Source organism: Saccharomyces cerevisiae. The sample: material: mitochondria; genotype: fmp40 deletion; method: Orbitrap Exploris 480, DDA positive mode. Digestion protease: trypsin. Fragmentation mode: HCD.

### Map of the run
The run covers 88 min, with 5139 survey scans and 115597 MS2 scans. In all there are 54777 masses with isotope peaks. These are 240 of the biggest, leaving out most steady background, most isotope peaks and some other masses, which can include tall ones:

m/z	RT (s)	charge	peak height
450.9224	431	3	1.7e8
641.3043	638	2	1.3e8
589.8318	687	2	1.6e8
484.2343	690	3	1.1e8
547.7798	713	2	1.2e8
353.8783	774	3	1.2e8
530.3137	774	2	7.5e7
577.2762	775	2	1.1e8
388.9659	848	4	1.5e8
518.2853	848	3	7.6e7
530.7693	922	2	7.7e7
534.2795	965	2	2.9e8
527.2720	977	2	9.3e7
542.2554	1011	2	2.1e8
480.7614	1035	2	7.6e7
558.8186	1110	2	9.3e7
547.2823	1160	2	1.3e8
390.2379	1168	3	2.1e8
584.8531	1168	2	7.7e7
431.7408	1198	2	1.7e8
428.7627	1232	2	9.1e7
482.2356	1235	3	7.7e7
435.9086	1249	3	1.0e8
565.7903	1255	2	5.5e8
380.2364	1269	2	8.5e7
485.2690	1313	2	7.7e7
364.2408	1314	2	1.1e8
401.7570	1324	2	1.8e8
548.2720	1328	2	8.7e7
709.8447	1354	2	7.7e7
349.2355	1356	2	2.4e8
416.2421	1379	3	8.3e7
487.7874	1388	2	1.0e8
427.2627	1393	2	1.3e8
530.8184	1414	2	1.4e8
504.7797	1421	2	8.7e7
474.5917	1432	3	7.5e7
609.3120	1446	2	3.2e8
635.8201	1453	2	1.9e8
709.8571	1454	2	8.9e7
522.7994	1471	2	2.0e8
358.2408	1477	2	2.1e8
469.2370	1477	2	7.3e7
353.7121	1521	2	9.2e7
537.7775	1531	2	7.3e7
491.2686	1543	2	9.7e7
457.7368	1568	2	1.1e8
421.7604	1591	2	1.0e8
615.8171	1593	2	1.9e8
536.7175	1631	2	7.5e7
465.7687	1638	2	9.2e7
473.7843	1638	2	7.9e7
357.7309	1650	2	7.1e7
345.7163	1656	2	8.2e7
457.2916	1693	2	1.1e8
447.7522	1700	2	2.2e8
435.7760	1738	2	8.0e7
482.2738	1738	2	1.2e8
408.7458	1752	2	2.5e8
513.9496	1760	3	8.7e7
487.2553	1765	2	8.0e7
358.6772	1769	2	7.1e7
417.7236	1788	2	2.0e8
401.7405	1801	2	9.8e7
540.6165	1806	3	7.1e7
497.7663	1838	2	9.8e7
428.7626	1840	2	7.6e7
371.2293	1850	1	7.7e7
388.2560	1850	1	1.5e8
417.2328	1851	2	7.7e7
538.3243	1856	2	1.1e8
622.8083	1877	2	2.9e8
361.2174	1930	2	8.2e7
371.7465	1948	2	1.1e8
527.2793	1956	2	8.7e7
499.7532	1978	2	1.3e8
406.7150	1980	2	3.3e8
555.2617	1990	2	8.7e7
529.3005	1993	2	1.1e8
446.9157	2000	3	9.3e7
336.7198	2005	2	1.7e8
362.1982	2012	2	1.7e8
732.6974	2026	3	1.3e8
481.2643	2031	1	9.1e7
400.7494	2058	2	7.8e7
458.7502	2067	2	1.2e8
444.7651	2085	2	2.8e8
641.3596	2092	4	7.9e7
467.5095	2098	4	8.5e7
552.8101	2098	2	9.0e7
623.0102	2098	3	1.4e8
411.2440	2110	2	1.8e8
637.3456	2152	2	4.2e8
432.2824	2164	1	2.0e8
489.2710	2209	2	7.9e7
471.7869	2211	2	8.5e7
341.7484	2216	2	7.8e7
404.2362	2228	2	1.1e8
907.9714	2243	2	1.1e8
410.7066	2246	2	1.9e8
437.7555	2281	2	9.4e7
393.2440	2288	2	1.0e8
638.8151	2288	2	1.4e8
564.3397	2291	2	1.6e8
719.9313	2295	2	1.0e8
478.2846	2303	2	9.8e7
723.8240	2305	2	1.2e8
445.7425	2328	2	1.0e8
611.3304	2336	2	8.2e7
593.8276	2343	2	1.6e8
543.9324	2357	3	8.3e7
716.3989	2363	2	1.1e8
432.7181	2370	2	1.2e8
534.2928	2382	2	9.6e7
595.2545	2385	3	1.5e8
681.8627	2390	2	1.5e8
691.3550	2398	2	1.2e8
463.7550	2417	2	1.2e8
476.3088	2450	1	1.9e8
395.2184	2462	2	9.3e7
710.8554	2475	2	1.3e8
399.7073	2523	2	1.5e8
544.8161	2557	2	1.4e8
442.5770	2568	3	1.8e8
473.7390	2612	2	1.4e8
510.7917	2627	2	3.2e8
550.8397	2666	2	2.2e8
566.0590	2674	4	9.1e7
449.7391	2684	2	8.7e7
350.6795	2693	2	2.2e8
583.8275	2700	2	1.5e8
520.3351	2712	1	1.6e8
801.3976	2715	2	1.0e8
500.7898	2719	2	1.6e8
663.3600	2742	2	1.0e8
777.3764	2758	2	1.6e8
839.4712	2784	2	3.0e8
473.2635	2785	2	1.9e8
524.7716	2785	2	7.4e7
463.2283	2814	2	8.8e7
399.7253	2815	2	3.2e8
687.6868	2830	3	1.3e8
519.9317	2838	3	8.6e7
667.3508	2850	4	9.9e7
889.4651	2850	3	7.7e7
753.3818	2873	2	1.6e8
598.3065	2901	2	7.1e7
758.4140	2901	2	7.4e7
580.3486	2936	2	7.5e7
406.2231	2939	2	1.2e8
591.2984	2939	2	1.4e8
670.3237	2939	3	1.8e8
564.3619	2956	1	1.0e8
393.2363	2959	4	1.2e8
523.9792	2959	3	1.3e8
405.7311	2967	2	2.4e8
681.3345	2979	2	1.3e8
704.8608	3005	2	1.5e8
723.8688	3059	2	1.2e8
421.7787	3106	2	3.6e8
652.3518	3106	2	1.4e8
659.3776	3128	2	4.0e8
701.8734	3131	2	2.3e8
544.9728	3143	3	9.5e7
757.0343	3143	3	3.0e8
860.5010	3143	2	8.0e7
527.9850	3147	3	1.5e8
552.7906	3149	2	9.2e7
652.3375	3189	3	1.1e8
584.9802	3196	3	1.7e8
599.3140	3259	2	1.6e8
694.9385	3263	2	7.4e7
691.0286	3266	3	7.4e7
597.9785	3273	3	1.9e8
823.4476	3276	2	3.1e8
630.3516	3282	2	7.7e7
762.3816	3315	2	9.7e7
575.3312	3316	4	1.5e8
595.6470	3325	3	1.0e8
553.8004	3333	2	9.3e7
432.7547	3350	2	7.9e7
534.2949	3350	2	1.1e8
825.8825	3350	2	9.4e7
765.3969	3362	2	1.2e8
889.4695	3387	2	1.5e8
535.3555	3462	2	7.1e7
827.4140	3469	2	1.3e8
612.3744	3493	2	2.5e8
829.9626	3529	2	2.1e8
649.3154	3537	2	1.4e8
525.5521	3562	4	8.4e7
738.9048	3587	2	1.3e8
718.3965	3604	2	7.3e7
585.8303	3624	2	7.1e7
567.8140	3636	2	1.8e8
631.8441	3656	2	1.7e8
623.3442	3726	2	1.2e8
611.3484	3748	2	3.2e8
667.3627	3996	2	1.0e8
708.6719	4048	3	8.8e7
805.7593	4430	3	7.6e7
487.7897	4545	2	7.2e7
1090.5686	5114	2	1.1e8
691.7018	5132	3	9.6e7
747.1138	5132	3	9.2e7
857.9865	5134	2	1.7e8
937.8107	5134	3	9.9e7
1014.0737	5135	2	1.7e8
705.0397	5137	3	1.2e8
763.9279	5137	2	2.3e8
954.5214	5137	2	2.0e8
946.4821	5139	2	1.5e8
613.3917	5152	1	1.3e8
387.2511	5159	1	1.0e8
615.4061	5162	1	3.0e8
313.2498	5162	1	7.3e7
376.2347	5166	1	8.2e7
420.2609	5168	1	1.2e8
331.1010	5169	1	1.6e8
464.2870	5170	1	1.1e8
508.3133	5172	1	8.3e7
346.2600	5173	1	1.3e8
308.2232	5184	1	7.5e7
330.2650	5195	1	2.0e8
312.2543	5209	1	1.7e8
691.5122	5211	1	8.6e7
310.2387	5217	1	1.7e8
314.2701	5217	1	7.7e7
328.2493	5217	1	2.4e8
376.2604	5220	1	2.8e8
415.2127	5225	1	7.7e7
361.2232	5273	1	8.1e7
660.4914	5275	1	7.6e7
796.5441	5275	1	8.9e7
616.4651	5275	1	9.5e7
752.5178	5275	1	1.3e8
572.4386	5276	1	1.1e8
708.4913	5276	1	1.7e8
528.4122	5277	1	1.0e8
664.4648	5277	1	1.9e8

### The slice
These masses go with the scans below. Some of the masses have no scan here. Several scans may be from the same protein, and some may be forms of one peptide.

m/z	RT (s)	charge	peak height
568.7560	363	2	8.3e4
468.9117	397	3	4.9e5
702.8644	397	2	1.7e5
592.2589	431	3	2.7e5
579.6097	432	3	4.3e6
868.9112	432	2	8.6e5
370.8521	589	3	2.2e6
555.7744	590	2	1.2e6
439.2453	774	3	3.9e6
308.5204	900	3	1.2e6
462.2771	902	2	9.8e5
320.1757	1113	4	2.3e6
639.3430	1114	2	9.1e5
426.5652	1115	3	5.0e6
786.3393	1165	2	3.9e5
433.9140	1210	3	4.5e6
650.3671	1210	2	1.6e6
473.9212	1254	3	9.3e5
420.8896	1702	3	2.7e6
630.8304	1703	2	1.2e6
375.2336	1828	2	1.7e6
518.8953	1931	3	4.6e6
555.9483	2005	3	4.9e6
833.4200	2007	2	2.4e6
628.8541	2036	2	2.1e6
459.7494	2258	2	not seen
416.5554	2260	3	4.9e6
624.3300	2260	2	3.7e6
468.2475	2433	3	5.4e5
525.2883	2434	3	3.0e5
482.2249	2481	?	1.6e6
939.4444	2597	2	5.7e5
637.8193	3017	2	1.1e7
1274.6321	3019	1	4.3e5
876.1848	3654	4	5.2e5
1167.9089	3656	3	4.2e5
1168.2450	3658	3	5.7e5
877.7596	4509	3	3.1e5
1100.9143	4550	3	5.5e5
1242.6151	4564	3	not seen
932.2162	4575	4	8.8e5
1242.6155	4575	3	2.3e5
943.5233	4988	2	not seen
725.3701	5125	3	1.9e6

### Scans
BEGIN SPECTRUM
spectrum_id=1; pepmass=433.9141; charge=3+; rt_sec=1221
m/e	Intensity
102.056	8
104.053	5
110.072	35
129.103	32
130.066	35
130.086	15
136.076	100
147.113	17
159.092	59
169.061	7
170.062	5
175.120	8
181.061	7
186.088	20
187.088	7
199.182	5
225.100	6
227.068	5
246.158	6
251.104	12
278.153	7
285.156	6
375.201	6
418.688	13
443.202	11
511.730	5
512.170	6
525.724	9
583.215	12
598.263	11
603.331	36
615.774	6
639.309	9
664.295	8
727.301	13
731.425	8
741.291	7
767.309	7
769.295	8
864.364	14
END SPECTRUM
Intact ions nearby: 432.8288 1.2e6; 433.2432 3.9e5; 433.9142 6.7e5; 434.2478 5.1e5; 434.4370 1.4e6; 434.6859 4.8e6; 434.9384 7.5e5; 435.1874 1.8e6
Fragment matches: 175.120 is y1 +R | 603.331 is y5 | 731.425 is y6 +K | 186.088 is b2 +GQ | 285.156 is b3 +V | 169.061 is b2-NH3 | 104.053 is imm. M
Likeliest peptide: GQVANVKPSLMR (0.90)
Source protein: Large ribosomal subunit protein bL9m (MRPL50, P53724)

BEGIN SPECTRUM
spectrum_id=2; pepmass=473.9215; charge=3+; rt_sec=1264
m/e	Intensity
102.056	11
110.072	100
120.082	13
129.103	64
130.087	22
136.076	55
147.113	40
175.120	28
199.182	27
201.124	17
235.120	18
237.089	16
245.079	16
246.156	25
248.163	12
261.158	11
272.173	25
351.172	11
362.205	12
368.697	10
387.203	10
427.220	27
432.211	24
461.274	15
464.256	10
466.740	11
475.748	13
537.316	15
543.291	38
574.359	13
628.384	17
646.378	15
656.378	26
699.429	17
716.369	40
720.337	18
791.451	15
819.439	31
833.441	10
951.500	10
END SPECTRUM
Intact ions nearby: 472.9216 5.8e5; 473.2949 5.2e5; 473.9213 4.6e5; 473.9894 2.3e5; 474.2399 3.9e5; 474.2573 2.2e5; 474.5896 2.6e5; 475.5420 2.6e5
Fragment matches: 147.113 is y1 +K | 351.172 is y3 +GM(ox) | 464.256 is y4 +L | 387.203 is b3 +RET | 543.291 is b5 +VG | 656.378 is b6 +L | 819.439 is b7 +Y | 129.103 is y1-H2O | 130.087 is y1-NH3 | 537.316 is y5-CH4SO | 628.384 is a6 | 102.056 is imm. E | 110.072 is imm. H | 136.076 is imm. Y
Likeliest peptide: RETVGLYHLGM(ox)K (0.99)
Source protein: Uncharacterized mitochondrial membrane protein FMP10 (FMP10, P40098)

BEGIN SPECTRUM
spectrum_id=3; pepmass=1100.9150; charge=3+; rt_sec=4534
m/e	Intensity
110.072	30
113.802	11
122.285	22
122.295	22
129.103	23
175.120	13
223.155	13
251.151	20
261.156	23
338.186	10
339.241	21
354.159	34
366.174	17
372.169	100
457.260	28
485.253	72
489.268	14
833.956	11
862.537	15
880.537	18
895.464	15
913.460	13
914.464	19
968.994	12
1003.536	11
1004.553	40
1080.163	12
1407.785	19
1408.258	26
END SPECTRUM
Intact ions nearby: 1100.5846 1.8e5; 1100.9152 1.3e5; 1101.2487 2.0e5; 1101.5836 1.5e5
Fragment matches: none
Likeliest peptide: unassigned

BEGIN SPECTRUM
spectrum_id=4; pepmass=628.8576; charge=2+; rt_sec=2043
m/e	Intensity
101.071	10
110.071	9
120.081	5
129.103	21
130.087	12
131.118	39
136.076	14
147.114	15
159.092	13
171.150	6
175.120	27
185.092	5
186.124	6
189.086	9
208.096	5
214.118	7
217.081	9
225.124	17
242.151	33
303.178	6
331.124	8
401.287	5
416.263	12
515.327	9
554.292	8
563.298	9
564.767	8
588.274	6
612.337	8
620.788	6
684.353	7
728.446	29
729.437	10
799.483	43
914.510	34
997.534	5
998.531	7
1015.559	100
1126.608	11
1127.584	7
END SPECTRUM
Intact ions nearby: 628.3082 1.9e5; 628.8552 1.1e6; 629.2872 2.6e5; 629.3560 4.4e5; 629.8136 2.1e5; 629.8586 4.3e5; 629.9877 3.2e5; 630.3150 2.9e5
Fragment matches: 175.120 is y1 +R | 303.178 is y2 +Q | 416.263 is y3 +L | 728.446 is y6 +VNV | 799.483 is y7 +A | 914.510 is y8 +N(deam) | 1015.559 is y9 +T | 242.151 is b2 +IQ | 998.531 is y9-NH3 | 225.124 is b2-NH3 | 186.124 is int(VN-CO) | 189.086 is int(TN(deam)-CO) | 214.118 is int(VN) | 217.081 is int(TN(deam)) | 101.071 is imm. Q
Likeliest peptide: IQTN(deam)AVNVLQR (0.99)
Source protein: Small ribosomal subunit protein mS23 (RSM25, P40496)

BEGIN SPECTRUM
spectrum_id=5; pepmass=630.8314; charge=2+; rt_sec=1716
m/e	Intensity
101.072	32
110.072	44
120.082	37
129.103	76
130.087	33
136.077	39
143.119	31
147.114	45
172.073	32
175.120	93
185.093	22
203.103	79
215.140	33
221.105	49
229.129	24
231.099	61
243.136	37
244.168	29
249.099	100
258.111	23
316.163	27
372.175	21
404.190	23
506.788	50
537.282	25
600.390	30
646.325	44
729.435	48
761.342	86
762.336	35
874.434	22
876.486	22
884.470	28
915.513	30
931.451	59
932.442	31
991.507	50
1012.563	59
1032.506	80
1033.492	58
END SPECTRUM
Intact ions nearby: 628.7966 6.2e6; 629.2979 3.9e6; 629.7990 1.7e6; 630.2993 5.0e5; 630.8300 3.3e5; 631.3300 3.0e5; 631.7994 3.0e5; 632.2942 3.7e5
Fragment matches: 147.114 is y1 +K | 244.168 is y2 +P | 600.390 is y5 +LSR | 729.435 is y6 +E | 915.513 is y7 +W | 1012.563 is y8 +P | 506.788 is y8^2 | 249.099 is b2 +(pyro)-QH | 129.103 is y1-H2O | 130.087 is y1-NH3 | 221.105 is a2 | 101.072 is imm. Q | 110.072 is imm. H
Likeliest peptide: (pyro)-QHPWELSRPK (0.99)
Source protein: Small ribosomal subunit protein mS23 (RSM25, P40496)

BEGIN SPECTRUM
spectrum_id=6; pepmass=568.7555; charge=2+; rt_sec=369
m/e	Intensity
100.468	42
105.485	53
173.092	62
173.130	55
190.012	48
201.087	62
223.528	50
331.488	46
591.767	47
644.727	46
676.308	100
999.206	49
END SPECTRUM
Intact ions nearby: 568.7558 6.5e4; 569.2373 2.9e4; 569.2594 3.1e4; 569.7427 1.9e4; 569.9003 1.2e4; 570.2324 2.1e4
Fragment matches: 676.308 is y6 | 201.087 is b2 +AE | 173.092 is a2
Likeliest peptide: AELM(ox)DQSGNR (0.60); else something unlisted (0.40)
Source protein: Uncharacterized mitochondrial membrane protein FMP10 (FMP10, P40098), if the peptide is right

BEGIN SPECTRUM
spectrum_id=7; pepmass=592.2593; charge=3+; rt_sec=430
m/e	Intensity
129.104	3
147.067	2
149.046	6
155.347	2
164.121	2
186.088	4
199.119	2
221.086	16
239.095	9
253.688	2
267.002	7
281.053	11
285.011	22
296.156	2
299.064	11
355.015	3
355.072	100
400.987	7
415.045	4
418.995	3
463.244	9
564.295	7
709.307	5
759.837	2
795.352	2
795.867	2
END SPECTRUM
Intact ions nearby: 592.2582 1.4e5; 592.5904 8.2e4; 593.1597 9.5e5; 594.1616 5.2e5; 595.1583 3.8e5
Fragment matches: 709.307 is y12^2 | 759.837 is y13^2 +T | 795.352 is y14^2 +A | 186.088 is b2 +AN | 129.104 is y1-H2O
Likeliest peptide: ANATFSSEQGNPKEEK with a calcium ion in place of two protons (+37.947 Da); the site is not settled (0.40); else something unlisted (0.60)
Source protein: Uncharacterized mitochondrial membrane protein FMP10 (FMP10, P40098), if the peptide is right

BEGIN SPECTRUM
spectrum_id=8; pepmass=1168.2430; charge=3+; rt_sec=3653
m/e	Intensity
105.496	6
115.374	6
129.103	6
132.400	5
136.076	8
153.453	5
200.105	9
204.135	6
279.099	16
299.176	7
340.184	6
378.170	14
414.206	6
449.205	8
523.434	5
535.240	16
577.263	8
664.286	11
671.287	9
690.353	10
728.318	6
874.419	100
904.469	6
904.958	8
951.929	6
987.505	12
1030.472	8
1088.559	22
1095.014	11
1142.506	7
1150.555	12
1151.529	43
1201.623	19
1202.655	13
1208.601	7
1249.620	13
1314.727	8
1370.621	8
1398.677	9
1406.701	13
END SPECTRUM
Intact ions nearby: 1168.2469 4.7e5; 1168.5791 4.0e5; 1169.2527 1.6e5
Fragment matches: 204.135 is y2 +GK | 535.240 is y5 +SED | 664.286 is y6 +E | 987.505 is y9 +IPI | 1088.559 is y10 +T | 1201.623 is y11 +I | 1314.727 is y12 +I | 904.469 is y16^2 | 1406.701 is y25^2 | 279.099 is b2 +YD | 378.170 is b3 +V | 449.205 is b4 +A | 577.263 is b5 +Q | 690.353 is b6 +L | 874.419 is b8 +PS | 1030.472 is b18^2 | 129.103 is y1-H2O | 1249.620 is b22-NH3^2 | 200.105 is int(AQ) | 136.076 is imm. Y
Likeliest peptide: YDVAQLPSNHPIEDDHVEQIITIPIESEDGK selected as M+1 (0.80); else YDVAQLPSN(deam)HPIEDDHVEQIITIPIESEDGK (0.05)
Source protein: [Pyruvate dehydrogenase [acetyl-transferring]]-phosphatase 1, mitochondrial (PTC5, Q12511)

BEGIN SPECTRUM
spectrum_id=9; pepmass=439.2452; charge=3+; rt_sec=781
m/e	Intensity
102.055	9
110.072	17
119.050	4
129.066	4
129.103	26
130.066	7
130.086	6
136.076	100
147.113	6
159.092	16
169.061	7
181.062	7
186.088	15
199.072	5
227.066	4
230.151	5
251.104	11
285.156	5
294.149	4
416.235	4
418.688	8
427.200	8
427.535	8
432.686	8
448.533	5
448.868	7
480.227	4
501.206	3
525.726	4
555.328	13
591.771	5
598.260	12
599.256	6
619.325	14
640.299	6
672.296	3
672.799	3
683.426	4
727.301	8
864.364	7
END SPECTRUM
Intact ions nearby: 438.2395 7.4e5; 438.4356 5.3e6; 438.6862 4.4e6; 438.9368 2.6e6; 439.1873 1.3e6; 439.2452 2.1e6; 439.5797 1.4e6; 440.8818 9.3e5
Against scan 1, the neutral mass is about 15.99 Da heavier. The peaks in common include scan 1's b2 and b3. Moved by the same mass: that scan's y5 to 619.325.
Fragment matches: 619.325 is y5 | 186.088 is b2 +GQ | 285.156 is b3 +V | 555.328 is y5-CH4SO | 169.061 is b2-NH3
Likeliest peptide: GQVANVKPSLM(ox)R (0.75); else something unlisted (0.25)
Source protein: Large ribosomal subunit protein bL9m (MRPL50, P53724), if the peptide is right

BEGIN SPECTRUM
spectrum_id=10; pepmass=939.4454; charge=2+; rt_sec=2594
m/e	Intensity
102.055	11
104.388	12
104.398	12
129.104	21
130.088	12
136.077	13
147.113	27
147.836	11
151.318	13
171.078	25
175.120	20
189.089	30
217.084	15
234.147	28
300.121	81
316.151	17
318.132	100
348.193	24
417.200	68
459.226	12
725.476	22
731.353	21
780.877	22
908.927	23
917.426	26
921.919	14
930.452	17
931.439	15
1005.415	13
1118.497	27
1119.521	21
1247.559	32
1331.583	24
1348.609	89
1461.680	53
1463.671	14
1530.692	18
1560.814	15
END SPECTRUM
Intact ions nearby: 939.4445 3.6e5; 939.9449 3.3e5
Fragment matches: none
Likeliest peptide: unknown

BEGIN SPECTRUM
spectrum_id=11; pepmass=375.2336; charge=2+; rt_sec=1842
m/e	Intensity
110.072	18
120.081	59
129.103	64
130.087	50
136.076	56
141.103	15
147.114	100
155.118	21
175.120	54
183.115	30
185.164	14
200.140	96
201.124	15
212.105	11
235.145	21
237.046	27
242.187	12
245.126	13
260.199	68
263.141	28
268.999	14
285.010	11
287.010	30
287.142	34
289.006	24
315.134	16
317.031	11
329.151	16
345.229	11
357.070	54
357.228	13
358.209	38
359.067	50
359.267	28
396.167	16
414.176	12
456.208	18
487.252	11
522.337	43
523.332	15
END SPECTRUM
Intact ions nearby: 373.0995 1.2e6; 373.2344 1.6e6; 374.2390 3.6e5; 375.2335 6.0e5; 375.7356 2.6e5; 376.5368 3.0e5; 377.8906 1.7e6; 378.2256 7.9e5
Fragment matches: none
Likeliest peptide: unknown

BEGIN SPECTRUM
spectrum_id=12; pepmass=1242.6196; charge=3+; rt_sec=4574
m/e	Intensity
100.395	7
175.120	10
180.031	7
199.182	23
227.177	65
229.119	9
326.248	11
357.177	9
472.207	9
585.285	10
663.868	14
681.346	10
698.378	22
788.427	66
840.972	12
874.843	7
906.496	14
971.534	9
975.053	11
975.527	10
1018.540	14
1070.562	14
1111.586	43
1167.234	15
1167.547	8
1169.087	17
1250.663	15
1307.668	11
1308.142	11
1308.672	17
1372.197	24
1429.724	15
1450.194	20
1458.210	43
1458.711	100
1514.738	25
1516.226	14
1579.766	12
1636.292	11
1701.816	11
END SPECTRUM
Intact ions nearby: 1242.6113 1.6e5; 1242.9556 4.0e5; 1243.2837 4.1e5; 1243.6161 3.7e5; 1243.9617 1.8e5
Fragment matches: 175.120 is y1 +R | 788.427 is y7 | 663.868 is y12^2 | 840.972 is y15^2 +LQI | 906.496 is y16^2 +M | 1018.540 is y18^2 +SH | 1111.586 is y19^2 +W | 1169.087 is y20^2 +D | 1307.668 is y22^2 +NY | 1372.197 is y23^2 +E | 1458.210 is y25^2 +GD | 1514.738 is y26^2 +I | 1636.292 is y28^2 +NE | 1167.234 is y30^3 +VE | 227.177 is b2 +IL | 326.248 is b3 +V | 698.378 is b6 +ENE | 681.346 is b6-NH3 | 199.182 is a2 | 229.119 is int(VE) | 357.177 is int(NEI) | 472.207 is int(VENE) | 1458.711 is y25^2 iso1
Likeliest peptide: ILVENEIGDENYDWSHMLQIGRPLDGESVIQR (0.90)
Source protein: Small ribosomal subunit protein mS23 (RSM25, P40496)

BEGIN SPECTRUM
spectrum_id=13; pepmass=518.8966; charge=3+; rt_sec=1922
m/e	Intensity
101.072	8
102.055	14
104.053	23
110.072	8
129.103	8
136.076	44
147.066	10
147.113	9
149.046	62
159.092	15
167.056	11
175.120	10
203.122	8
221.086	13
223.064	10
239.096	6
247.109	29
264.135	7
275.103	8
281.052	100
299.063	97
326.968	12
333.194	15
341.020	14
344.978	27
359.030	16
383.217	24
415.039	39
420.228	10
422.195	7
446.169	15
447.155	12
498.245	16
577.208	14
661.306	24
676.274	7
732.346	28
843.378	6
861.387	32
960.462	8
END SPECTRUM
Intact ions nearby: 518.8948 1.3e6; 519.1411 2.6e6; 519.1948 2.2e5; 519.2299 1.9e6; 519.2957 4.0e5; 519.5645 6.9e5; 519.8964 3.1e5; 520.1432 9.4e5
Fragment matches: 175.120 is y1 +R | 383.217 is y3 +HA | 498.245 is y4 +D | 661.306 is y5 +Y | 732.346 is y6 +A | 861.387 is y7 +E | 960.462 is y8 +V | 843.378 is y7-H2O | 422.195 is y7-H2O^2 | 275.103 is b2-NH3 | 446.169 is b4-H2O | 447.155 is b4-NH3 | 577.208 is b5-H2O | 676.274 is b6-H2O | 101.072 is a1 | 264.135 is a2 | 102.055 is imm. E | 104.053 is imm. M | 110.072 is imm. H | 136.076 is imm. Y
Likeliest peptide: QYGDMVEAYDHAR (0.99)
Source protein: Small ribosomal subunit protein mS23 (RSM25, P40496)

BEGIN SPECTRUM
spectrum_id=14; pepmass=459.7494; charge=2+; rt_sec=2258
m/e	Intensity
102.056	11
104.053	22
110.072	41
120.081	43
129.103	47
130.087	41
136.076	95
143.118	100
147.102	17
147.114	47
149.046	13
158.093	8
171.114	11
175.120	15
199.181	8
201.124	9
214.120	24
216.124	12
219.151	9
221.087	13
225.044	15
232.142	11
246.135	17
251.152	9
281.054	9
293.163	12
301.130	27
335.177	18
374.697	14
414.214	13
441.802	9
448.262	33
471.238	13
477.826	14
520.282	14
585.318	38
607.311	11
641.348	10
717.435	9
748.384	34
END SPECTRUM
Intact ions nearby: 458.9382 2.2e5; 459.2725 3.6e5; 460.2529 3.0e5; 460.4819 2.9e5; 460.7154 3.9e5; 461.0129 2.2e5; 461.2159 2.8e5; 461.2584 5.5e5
Fragment matches: 147.114 is y1 +K | 335.177 is y3 +GM | 448.262 is y4 +L | 585.318 is y5 +H | 293.163 is y5^2 | 748.384 is y6 +Y | 374.697 is y6^2 | 171.114 is b2 +GL | 471.238 is b4 +YH | 641.348 is b6 +LG | 129.103 is y1-H2O | 130.087 is y1-NH3 | 216.124 is y4-NH3^2 | 143.118 is a2 | 251.152 is int(HL) | 301.130 is int(YH) | 414.214 is int(LYH) | 104.053 is imm. M | 110.072 is imm. H | 136.076 is imm. Y
Likeliest peptide: GLYHLGMK (0.99)
Source protein: Uncharacterized mitochondrial membrane protein FMP10 (FMP10, P40098)

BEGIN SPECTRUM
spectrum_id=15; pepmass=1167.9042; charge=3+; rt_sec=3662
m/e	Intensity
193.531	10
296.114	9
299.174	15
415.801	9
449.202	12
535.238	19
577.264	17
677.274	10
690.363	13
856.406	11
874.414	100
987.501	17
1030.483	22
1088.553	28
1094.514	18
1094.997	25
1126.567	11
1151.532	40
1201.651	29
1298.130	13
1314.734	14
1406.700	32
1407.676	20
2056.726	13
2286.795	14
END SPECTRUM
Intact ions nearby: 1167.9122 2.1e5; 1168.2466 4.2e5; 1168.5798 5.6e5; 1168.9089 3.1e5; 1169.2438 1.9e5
Fragment matches: 535.238 is y5 | 987.501 is y9 | 1088.553 is y10 +T | 1201.651 is y11 +I | 1314.734 is y12 +I | 1406.700 is y25^2 | 449.202 is b4 | 577.264 is b5 +Q | 690.363 is b6 +L | 874.414 is b8 +PS | 1030.483 is b18^2 | 1094.514 is b19^2 +Q | 856.406 is b8-H2O | 299.174 is int(VAQ)
Likeliest peptide: YDVAQLPSNHPIEDDHVEQIITIPIESEDGK (0.90)
Source protein: [Pyruvate dehydrogenase [acetyl-transferring]]-phosphatase 1, mitochondrial (PTC5, Q12511)

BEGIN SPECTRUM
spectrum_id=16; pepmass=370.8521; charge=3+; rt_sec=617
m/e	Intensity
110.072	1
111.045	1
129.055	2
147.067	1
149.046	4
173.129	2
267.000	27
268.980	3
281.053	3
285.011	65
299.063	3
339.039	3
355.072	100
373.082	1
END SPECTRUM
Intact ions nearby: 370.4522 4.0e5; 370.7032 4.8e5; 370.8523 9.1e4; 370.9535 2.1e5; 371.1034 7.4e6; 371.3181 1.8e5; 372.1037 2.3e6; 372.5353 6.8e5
Fragment matches: 110.072 is imm. H
Likeliest peptide: MHPQLEAER (0.60); else something unlisted (0.40)
Source protein: COX assembly mitochondrial protein 2 (CMC2, Q3E7A4), if the peptide is right

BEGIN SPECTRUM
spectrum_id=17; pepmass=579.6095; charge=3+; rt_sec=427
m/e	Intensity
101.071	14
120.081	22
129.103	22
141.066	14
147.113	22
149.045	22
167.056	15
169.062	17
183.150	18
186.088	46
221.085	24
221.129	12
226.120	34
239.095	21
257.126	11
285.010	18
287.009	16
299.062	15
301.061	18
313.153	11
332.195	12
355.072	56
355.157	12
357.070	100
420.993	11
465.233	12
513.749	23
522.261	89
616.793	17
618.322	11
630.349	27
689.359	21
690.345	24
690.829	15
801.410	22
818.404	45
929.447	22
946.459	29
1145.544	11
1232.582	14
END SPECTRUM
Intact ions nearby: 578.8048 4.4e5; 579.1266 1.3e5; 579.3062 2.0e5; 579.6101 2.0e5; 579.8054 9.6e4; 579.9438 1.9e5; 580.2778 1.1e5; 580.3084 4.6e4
Fragment matches: 147.113 is y1 +K | 630.349 is y5 | 801.410 is y7 +GN | 1145.544 is y10 +SEQ | 1232.582 is y11 +S | 616.793 is y11^2 | 186.088 is b2 +AN | 257.126 is b3 +A | 129.103 is y1-H2O | 169.062 is b2-NH3 | 101.071 is imm. Q | 120.081 is imm. F
Likeliest peptide: ANATFSSEQGNPKEEK (0.99)
Source protein: Uncharacterized mitochondrial membrane protein FMP10 (FMP10, P40098)

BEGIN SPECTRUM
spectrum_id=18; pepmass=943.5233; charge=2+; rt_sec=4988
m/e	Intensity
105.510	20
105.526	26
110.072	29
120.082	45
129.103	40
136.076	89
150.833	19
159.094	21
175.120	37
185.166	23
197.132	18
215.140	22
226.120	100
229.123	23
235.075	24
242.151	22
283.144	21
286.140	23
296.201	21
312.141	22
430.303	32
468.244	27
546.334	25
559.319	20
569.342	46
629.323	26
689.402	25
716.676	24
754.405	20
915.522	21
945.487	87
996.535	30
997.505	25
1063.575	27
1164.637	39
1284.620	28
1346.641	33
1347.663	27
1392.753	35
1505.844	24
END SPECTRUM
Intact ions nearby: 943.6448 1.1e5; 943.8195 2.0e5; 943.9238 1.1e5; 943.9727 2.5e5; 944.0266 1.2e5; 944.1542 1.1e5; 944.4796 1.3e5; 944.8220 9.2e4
Fragment matches: none
Likeliest peptide: unassigned

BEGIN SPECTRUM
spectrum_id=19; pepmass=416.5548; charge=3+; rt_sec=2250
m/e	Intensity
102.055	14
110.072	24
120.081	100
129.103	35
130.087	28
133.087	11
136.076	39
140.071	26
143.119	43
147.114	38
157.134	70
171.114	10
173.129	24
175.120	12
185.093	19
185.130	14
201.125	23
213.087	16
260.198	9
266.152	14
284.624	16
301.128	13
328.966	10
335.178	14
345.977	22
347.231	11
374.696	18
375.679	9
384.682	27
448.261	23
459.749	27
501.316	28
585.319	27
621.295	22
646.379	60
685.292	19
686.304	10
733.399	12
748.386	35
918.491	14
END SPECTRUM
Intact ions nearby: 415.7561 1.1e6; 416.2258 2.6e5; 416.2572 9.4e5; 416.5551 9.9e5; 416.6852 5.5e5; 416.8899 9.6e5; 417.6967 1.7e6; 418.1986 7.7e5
Against scan 14, the neutral mass is about 329.16 Da heavier. Recurring here: that scan's y1, y3, y4, y5, y6 and y6^2.
Fragment matches: 147.114 is y1 +K | 335.178 is y3 +GM | 448.261 is y4 +L | 585.319 is y5 +H | 748.386 is y6 +Y | 374.696 is y6^2 | 918.491 is y8 +GL | 459.749 is y8^2 | 129.103 is y1-H2O | 130.087 is y1-NH3 | 213.087 is b2-H2O | 102.055 is a1 | 110.072 is imm. H | 136.076 is imm. Y
Likeliest peptide: ETVGLYHLGMK (0.99)
Source protein: Uncharacterized mitochondrial membrane protein FMP10 (FMP10, P40098)

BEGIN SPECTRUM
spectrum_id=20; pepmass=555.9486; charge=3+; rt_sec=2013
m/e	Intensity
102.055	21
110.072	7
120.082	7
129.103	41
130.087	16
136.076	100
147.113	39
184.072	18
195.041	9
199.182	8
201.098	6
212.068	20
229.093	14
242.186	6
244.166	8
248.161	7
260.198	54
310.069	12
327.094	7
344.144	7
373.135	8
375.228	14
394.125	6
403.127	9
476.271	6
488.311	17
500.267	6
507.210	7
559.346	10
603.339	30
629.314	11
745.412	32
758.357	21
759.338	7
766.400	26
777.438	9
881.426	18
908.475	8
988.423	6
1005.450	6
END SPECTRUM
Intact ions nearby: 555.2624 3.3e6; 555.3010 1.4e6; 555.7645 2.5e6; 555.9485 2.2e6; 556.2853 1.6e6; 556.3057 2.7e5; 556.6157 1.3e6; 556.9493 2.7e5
Fragment matches: 147.113 is y1 +K | 260.198 is y2 +L | 559.346 is y5 +DAI | 745.412 is y7 +GE | 908.475 is y8 +Y | 242.186 is b2 +KI | 500.267 is b4 +EE | 629.314 is b5 +E | 758.357 is b6 +E | 129.103 is y1-H2O | 130.087 is y1-NH3 | 373.135 is int(GEDA) | 102.055 is imm. E | 136.076 is imm. Y
Likeliest peptide: KIEEEEYGEDAILK (0.99)
Source protein: COX assembly mitochondrial protein 2 (CMC2, Q3E7A4)
Likely co-fragmented peptide: NNDYDLDLK (2+, m/z 555.26): 229.093 is b2 | 488.311 is y4 | 603.339 is y5 | 766.400 is y6 | 881.426 is y7

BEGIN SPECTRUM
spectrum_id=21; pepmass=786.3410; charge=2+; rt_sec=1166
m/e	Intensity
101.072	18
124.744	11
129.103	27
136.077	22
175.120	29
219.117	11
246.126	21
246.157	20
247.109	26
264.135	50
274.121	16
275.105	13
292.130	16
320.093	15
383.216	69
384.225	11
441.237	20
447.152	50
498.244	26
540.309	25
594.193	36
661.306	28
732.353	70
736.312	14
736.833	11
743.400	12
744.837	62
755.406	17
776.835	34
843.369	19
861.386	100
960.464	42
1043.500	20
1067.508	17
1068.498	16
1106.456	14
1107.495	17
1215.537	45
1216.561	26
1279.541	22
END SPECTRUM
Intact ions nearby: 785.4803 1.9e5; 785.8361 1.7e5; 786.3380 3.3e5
Fragment matches: 175.120 is y1 +R | 246.157 is y2 +A | 383.216 is y3 +H | 498.244 is y4 +D | 661.306 is y5 +Y | 732.353 is y6 +A | 861.386 is y7 +E | 960.464 is y8 +V | 1107.495 is y9 +M(ox) | 1279.541 is y11 +GD | 292.130 is b2 +QY | 843.369 is y7-H2O | 1043.500 is y9-CH4SO | 1215.537 is y11-CH4SO | 274.121 is b2-H2O | 275.105 is b2-NH3 | 447.152 is b4-NH3 | 594.193 is b5-NH3 | 101.072 is a1 | 264.135 is a2 | 776.835 is precursor-H2O^2 | 320.093 is int(GDM(ox)) | 136.077 is imm. Y
Likeliest peptide: QYGDM(ox)VEAYDHAR selected as M+1 (0.99)
Source protein: Small ribosomal subunit protein mS23 (RSM25, P40496)

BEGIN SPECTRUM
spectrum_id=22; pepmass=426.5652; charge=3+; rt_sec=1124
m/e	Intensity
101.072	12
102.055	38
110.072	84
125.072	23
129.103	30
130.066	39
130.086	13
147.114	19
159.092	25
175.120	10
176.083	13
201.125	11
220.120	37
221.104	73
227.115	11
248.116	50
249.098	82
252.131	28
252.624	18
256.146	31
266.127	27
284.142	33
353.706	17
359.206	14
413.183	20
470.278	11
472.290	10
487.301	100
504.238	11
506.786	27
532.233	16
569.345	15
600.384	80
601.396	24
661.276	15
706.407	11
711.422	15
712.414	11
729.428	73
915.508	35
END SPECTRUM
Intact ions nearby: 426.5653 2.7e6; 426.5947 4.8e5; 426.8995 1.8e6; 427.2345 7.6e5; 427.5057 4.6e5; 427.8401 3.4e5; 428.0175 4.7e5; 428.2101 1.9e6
Relative to scan 5, this peptide measures about 17.03 Da heavier. The peaks in common include scan 5's y1, y5, y6, y7 and y8^2. Shifted by that mass: scan 5's b2 to 266.127.
Fragment matches: 147.114 is y1 +K | 487.301 is y4 +SRP | 600.384 is y5 +L | 729.428 is y6 +E | 915.508 is y7 +W | 506.786 is y8^2 +P | 266.127 is b2 +QH | 129.103 is y1-H2O | 130.086 is y1-NH3 | 470.278 is y4-NH3 | 711.422 is y6-H2O | 248.116 is b2-H2O | 249.098 is b2-NH3 | 532.233 is b4-NH3 | 661.276 is b5-NH3 | 101.072 is a1 | 201.125 is int(LS) | 256.146 is int(PW-CO) | 284.142 is int(PW) | 413.183 is int(PWE) | 102.055 is imm. E | 110.072 is imm. H | 159.092 is imm. W
Likeliest peptide: QHPWELSRPK (0.99)
Source protein: Small ribosomal subunit protein mS23 (RSM25, P40496)

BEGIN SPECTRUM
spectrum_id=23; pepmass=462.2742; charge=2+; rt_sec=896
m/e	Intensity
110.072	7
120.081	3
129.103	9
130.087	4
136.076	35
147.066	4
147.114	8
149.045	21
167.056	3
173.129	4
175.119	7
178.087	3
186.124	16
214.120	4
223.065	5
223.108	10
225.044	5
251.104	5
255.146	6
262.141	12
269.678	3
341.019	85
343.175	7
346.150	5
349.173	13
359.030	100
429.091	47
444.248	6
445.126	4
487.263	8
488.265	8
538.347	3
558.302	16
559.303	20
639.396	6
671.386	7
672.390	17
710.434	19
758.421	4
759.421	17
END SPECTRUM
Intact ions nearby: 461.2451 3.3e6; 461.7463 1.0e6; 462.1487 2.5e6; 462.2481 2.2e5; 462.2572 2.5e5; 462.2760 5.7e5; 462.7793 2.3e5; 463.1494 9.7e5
Fragment matches: 175.119 is y1 +R | 538.347 is y4 +HLI | 269.678 is y4^2 | 639.396 is y5 +T | 710.434 is y6 +A | 214.120 is b2 +NV | 186.124 is a2 | 110.072 is imm. H
Likeliest peptide: NVATHLIR (0.90)
Source protein: [Pyruvate dehydrogenase [acetyl-transferring]]-phosphatase 1, mitochondrial (PTC5, Q12511)
Likely co-fragmented peptide: YSIASQPR (2+, m/z 461.25): 251.104 is b2 | 487.263 is y4 | 558.302 is y5 | 671.386 is y6 | 758.421 is y7

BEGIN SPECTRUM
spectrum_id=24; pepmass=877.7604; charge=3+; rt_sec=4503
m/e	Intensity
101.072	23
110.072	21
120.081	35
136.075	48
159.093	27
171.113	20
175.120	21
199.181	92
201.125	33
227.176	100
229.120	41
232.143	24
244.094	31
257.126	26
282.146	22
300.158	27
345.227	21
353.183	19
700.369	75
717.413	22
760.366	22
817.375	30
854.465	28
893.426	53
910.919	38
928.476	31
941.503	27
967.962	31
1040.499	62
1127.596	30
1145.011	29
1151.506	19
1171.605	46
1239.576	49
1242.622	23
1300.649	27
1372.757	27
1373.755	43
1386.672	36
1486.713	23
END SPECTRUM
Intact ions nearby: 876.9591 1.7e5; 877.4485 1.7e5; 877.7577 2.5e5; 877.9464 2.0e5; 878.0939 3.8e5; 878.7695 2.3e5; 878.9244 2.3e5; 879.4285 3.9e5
Compared with scan 12, this peptide measures about 1094.58 Da lighter. The peaks in common include that scan's b2 and y1. Moved by the same mass, divided by the ion's charge: scan 12's y22^2 to 760.366 (y12^2 here), y25^2 to 910.919 (y15^2 here).
Fragment matches: 175.120 is y1 +R | 232.143 is y2 +G | 345.227 is y3 +I | 717.413 is y6 +MLQ | 854.465 is y7 +H | 941.503 is y8 +S | 1127.596 is y9 +W | 1242.622 is y10 +D | 760.366 is y12^2 +NY | 910.919 is y15^2 +GDE | 227.176 is b2 +IL | 1145.011 is y19-NH3^2 | 199.181 is a2 | 171.113 is int(IG) | 201.125 is int(VE-CO) | 229.120 is int(VE) | 244.094 is int(EN) | 282.146 is int(EIG-H2O) | 300.158 is int(EIG) | 101.072 is imm. Q | 110.072 is imm. H | 136.075 is imm. Y | 159.093 is imm. W
Likeliest peptide: ILVENEIGDENYDWSHMLQIGR (0.99)
Source protein: Small ribosomal subunit protein mS23 (RSM25, P40496)

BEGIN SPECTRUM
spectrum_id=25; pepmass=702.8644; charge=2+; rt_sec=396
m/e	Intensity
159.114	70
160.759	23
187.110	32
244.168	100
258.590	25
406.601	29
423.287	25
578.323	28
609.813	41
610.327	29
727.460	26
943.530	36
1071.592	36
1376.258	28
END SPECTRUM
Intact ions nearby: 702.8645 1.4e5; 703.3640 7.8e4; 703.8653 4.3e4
Fragment matches: 244.168 is y2 +PK | 727.460 is y6 | 943.530 is y8 +TD | 1071.592 is y9 +Q | 609.813 is y10^2 +M(ox) | 187.110 is b2 +SV | 159.114 is a2
Likeliest peptide: SVM(ox)QTDNLQKPK (0.90)
Source protein: Mitochondrial glycine transporter YMC1 (YMC1, P32331)

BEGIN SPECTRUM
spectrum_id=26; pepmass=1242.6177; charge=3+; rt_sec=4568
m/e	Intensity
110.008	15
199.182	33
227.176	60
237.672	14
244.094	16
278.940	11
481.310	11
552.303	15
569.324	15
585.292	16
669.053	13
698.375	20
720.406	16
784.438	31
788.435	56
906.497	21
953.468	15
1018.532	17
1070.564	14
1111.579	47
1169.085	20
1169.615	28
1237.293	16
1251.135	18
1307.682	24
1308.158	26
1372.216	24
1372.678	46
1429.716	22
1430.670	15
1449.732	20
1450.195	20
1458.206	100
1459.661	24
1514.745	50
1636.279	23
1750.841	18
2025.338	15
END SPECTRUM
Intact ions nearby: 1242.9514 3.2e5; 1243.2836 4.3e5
The same precursor as scan 12 and at about the same time. Recurring here: scan 12's y7, y16^2, y18^2, y19^2, y20^2, y25^2, y26^2 and y28^2.
Fragment matches: 788.435 is y7 | 720.406 is y13^2 | 784.438 is y14^2 +Q | 906.497 is y16^2 +ML | 1018.532 is y18^2 +SH | 1111.579 is y19^2 +W | 1169.085 is y20^2 +D | 1458.206 is y25^2 | 1514.745 is y26^2 +I | 1636.279 is y28^2 +NE | 227.176 is b2 +IL | 569.324 is b5 +VEN | 698.375 is b6 +E | 552.303 is b5-NH3 | 199.182 is a2 | 244.094 is int(EN)
Likeliest peptide: ILVENEIGDENYDWSHMLQIGRPLDGESVIQR (0.90)
Source protein: Small ribosomal subunit protein mS23 (RSM25, P40496)

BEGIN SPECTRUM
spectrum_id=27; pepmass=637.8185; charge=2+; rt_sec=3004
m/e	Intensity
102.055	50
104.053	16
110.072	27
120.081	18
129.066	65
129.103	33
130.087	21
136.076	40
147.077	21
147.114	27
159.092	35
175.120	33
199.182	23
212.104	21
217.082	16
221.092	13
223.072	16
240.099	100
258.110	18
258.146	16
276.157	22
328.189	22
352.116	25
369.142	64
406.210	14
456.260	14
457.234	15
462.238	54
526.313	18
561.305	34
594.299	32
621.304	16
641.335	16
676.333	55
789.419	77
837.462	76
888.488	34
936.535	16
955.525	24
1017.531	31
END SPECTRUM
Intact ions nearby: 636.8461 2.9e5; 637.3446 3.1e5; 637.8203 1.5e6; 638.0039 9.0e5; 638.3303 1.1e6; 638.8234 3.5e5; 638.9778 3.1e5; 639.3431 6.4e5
Fragment matches: 147.114 is y1 +K | 276.157 is y2 +E | 462.238 is y3 +W | 561.305 is y4 +V | 676.333 is y5 +D | 789.419 is y6 +L | 888.488 is y7 +V | 1017.531 is y8 +E | 258.110 is b2 +EQ | 129.103 is y1-H2O | 130.087 is y1-NH3 | 258.146 is y2-H2O | 240.099 is b2-H2O | 369.142 is b3-H2O | 102.055 is a1 | 328.189 is int(VLD) | 457.234 is int(EVLD) | 159.092 is imm. W
Likeliest peptide: EQEVLDVWEK (0.99)
Source protein: Small ribosomal subunit protein mS23 (RSM25, P40496)

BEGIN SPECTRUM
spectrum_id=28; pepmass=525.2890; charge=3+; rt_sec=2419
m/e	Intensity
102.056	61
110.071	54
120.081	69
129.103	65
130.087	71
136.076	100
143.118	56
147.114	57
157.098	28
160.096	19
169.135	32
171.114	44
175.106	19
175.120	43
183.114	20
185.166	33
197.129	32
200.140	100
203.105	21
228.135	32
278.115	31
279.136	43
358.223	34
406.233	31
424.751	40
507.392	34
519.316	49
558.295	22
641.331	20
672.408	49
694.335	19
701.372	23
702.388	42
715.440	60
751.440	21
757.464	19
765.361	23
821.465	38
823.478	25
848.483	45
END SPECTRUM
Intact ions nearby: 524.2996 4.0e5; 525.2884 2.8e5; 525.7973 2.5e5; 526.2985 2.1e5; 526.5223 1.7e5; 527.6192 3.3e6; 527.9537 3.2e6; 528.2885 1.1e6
Fragment matches: 147.114 is y1 +K | 406.233 is y4 +TSA | 519.316 is y5 +I | 715.440 is y7 +PV | 358.223 is y7^2 | 558.295 is b5 | 129.103 is y1-H2O | 130.087 is y1-NH3 | 200.140 is y2-H2O | 641.331 is b6-H2O | 171.114 is a2 | 102.056 is imm. E | 136.076 is imm. Y
Likeliest peptide: TPPYVTAEPVITSAK (0.90)
Source protein: [Pyruvate dehydrogenase [acetyl-transferring]]-phosphatase 1, mitochondrial (PTC5, Q12511)

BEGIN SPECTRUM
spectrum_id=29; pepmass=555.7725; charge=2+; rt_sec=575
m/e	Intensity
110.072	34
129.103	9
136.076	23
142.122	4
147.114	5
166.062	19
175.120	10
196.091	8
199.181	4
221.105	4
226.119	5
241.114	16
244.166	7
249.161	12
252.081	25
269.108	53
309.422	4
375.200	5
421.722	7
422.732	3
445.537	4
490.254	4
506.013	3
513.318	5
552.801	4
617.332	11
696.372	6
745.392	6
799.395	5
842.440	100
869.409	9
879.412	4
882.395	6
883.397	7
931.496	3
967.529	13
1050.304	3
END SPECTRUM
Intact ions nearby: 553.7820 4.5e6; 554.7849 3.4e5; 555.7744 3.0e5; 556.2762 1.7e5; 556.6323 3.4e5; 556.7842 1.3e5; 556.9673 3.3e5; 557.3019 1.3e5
Fragment matches: 175.120 is y1 +R | 375.200 is y3 +AE | 617.332 is y5 +LE | 745.392 is y6 +Q | 842.440 is y7 +P | 421.722 is y7^2 | 490.254 is y8^2 +H | 269.108 is b2 +MH | 241.114 is a2 | 226.119 is int(PQ) | 110.072 is imm. H
Likeliest peptide: MHPQLEAER (0.99)
Source protein: COX assembly mitochondrial protein 2 (CMC2, Q3E7A4)

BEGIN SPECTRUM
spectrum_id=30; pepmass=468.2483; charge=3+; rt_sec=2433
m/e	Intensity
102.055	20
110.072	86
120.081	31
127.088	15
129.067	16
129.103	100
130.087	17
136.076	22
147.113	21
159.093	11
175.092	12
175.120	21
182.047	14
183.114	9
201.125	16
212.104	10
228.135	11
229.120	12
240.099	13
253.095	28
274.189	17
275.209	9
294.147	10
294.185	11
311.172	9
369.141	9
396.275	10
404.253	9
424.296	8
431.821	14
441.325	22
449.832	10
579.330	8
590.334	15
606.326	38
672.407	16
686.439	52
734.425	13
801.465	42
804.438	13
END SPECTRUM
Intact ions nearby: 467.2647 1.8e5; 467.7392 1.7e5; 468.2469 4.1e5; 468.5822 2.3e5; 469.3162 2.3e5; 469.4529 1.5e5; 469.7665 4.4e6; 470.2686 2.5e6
Against scan 27, the neutral mass is about 128.10 Da heavier. The peaks in common include scan 27's y1. Moved by the same mass: scan 27's y2 to 404.253 (y3 here), y3 to 590.334 (y4 here), y5 to 804.438 (y6 here).
Fragment matches: 147.113 is y1 +K | 275.209 is y2 +K | 404.253 is y3 +E | 590.334 is y4 +W | 804.438 is y6 +DV | 129.103 is y1-H2O | 130.087 is y1-NH3 | 240.099 is b2-H2O | 369.141 is b3-H2O | 102.055 is a1 | 159.093 is imm. W
Likeliest peptide: EQEVLDVWEKK (0.99)
Source protein: Small ribosomal subunit protein mS23 (RSM25, P40496)

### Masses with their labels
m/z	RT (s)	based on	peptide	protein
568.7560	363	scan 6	AELM(ox)DQSGNR (uncertain)	FMP10, if the peptide is right
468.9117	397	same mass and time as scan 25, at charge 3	SVM(ox)QTDNLQKPK	YMC1
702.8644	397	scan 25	SVM(ox)QTDNLQKPK	YMC1
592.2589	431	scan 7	ANATFSSEQGNPKEEK, carrying a calcium ion in place of two protons (+37.947 Da) at an undetermined site (only a guess)	FMP10, if the peptide is right
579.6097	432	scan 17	ANATFSSEQGNPKEEK	FMP10
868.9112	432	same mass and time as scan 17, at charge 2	ANATFSSEQGNPKEEK	FMP10
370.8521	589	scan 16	MHPQLEAER (uncertain)	CMC2, if the peptide is right
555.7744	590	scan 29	MHPQLEAER	CMC2
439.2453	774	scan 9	GQVANVKPSLM(ox)R (uncertain)	MRPL50, if the peptide is right
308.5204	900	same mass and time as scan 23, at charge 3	NVATHLIR	PTC5
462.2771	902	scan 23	NVATHLIR	PTC5
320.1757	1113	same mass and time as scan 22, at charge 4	QHPWELSRPK	RSM25
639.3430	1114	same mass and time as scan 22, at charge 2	QHPWELSRPK	RSM25
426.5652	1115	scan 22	QHPWELSRPK	RSM25
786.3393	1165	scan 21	QYGDM(ox)VEAYDHAR selected as M+1	RSM25
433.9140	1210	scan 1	GQVANVKPSLMR	MRPL50
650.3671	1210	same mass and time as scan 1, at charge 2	GQVANVKPSLMR	MRPL50
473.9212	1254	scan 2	RETVGLYHLGM(ox)K	FMP10
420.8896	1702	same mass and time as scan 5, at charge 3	(pyro)-QHPWELSRPK	RSM25
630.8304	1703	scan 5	(pyro)-QHPWELSRPK	RSM25
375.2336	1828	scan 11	no label	-
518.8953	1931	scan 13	QYGDMVEAYDHAR	RSM25
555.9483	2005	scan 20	KIEEEEYGEDAILK	CMC2
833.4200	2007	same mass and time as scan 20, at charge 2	KIEEEEYGEDAILK	CMC2
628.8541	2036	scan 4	IQTN(deam)AVNVLQR	RSM25
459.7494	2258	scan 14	GLYHLGMK	FMP10
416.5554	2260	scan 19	ETVGLYHLGMK	FMP10
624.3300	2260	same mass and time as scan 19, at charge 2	ETVGLYHLGMK	FMP10
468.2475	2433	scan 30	EQEVLDVWEKK	RSM25
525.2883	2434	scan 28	TPPYVTAEPVITSAK	PTC5
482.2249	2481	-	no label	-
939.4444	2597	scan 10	no label	-
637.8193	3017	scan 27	EQEVLDVWEK	RSM25
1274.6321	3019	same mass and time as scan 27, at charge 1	EQEVLDVWEK	RSM25
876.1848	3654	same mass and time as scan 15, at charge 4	YDVAQLPSNHPIEDDHVEQIITIPIESEDGK	PTC5
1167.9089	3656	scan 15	YDVAQLPSNHPIEDDHVEQIITIPIESEDGK	PTC5
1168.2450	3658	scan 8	YDVAQLPSNHPIEDDHVEQIITIPIESEDGK selected as M+1 (modification uncertain)	PTC5
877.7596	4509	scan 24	ILVENEIGDENYDWSHMLQIGR	RSM25
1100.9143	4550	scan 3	no label	-
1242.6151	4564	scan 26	ILVENEIGDENYDWSHMLQIGRPLDGESVIQR	RSM25
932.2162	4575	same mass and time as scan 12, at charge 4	ILVENEIGDENYDWSHMLQIGRPLDGESVIQR	RSM25
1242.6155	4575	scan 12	ILVENEIGDENYDWSHMLQIGRPLDGESVIQR	RSM25
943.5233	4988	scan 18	no label	-
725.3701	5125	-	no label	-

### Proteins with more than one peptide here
- Scans 2, 14, 17 and 19: 4 peptides of Uncharacterized mitochondrial membrane protein FMP10 (FMP10, P40098). These scans cover residues 131-142 and 229-244 of its 244 residues. Scans 6 and 7 may belong here too.
- Scans 4, 5, 12, 13, 21, 22, 24, 26, 27 and 30: 7 peptides of Small ribosomal subunit protein mS23 (RSM25, P40496). These scans cover residues 3-13, 111-152, 161-173 and 213-223 of its 264 residues.
- Scans 8, 15, 23 and 28: 3 peptides of [Pyruvate dehydrogenase [acetyl-transferring]]-phosphatase 1, mitochondrial (PTC5, Q12511). These scans cover residues 154-184, 397-411 and 499-506 of its 572 residues.
- Scans 20 and 29: 2 peptides of COX assembly mitochondrial protein 2 (CMC2, Q3E7A4). These scans cover residues 1-9 and 75-88 of its 109 residues. Scan 16 may belong here too.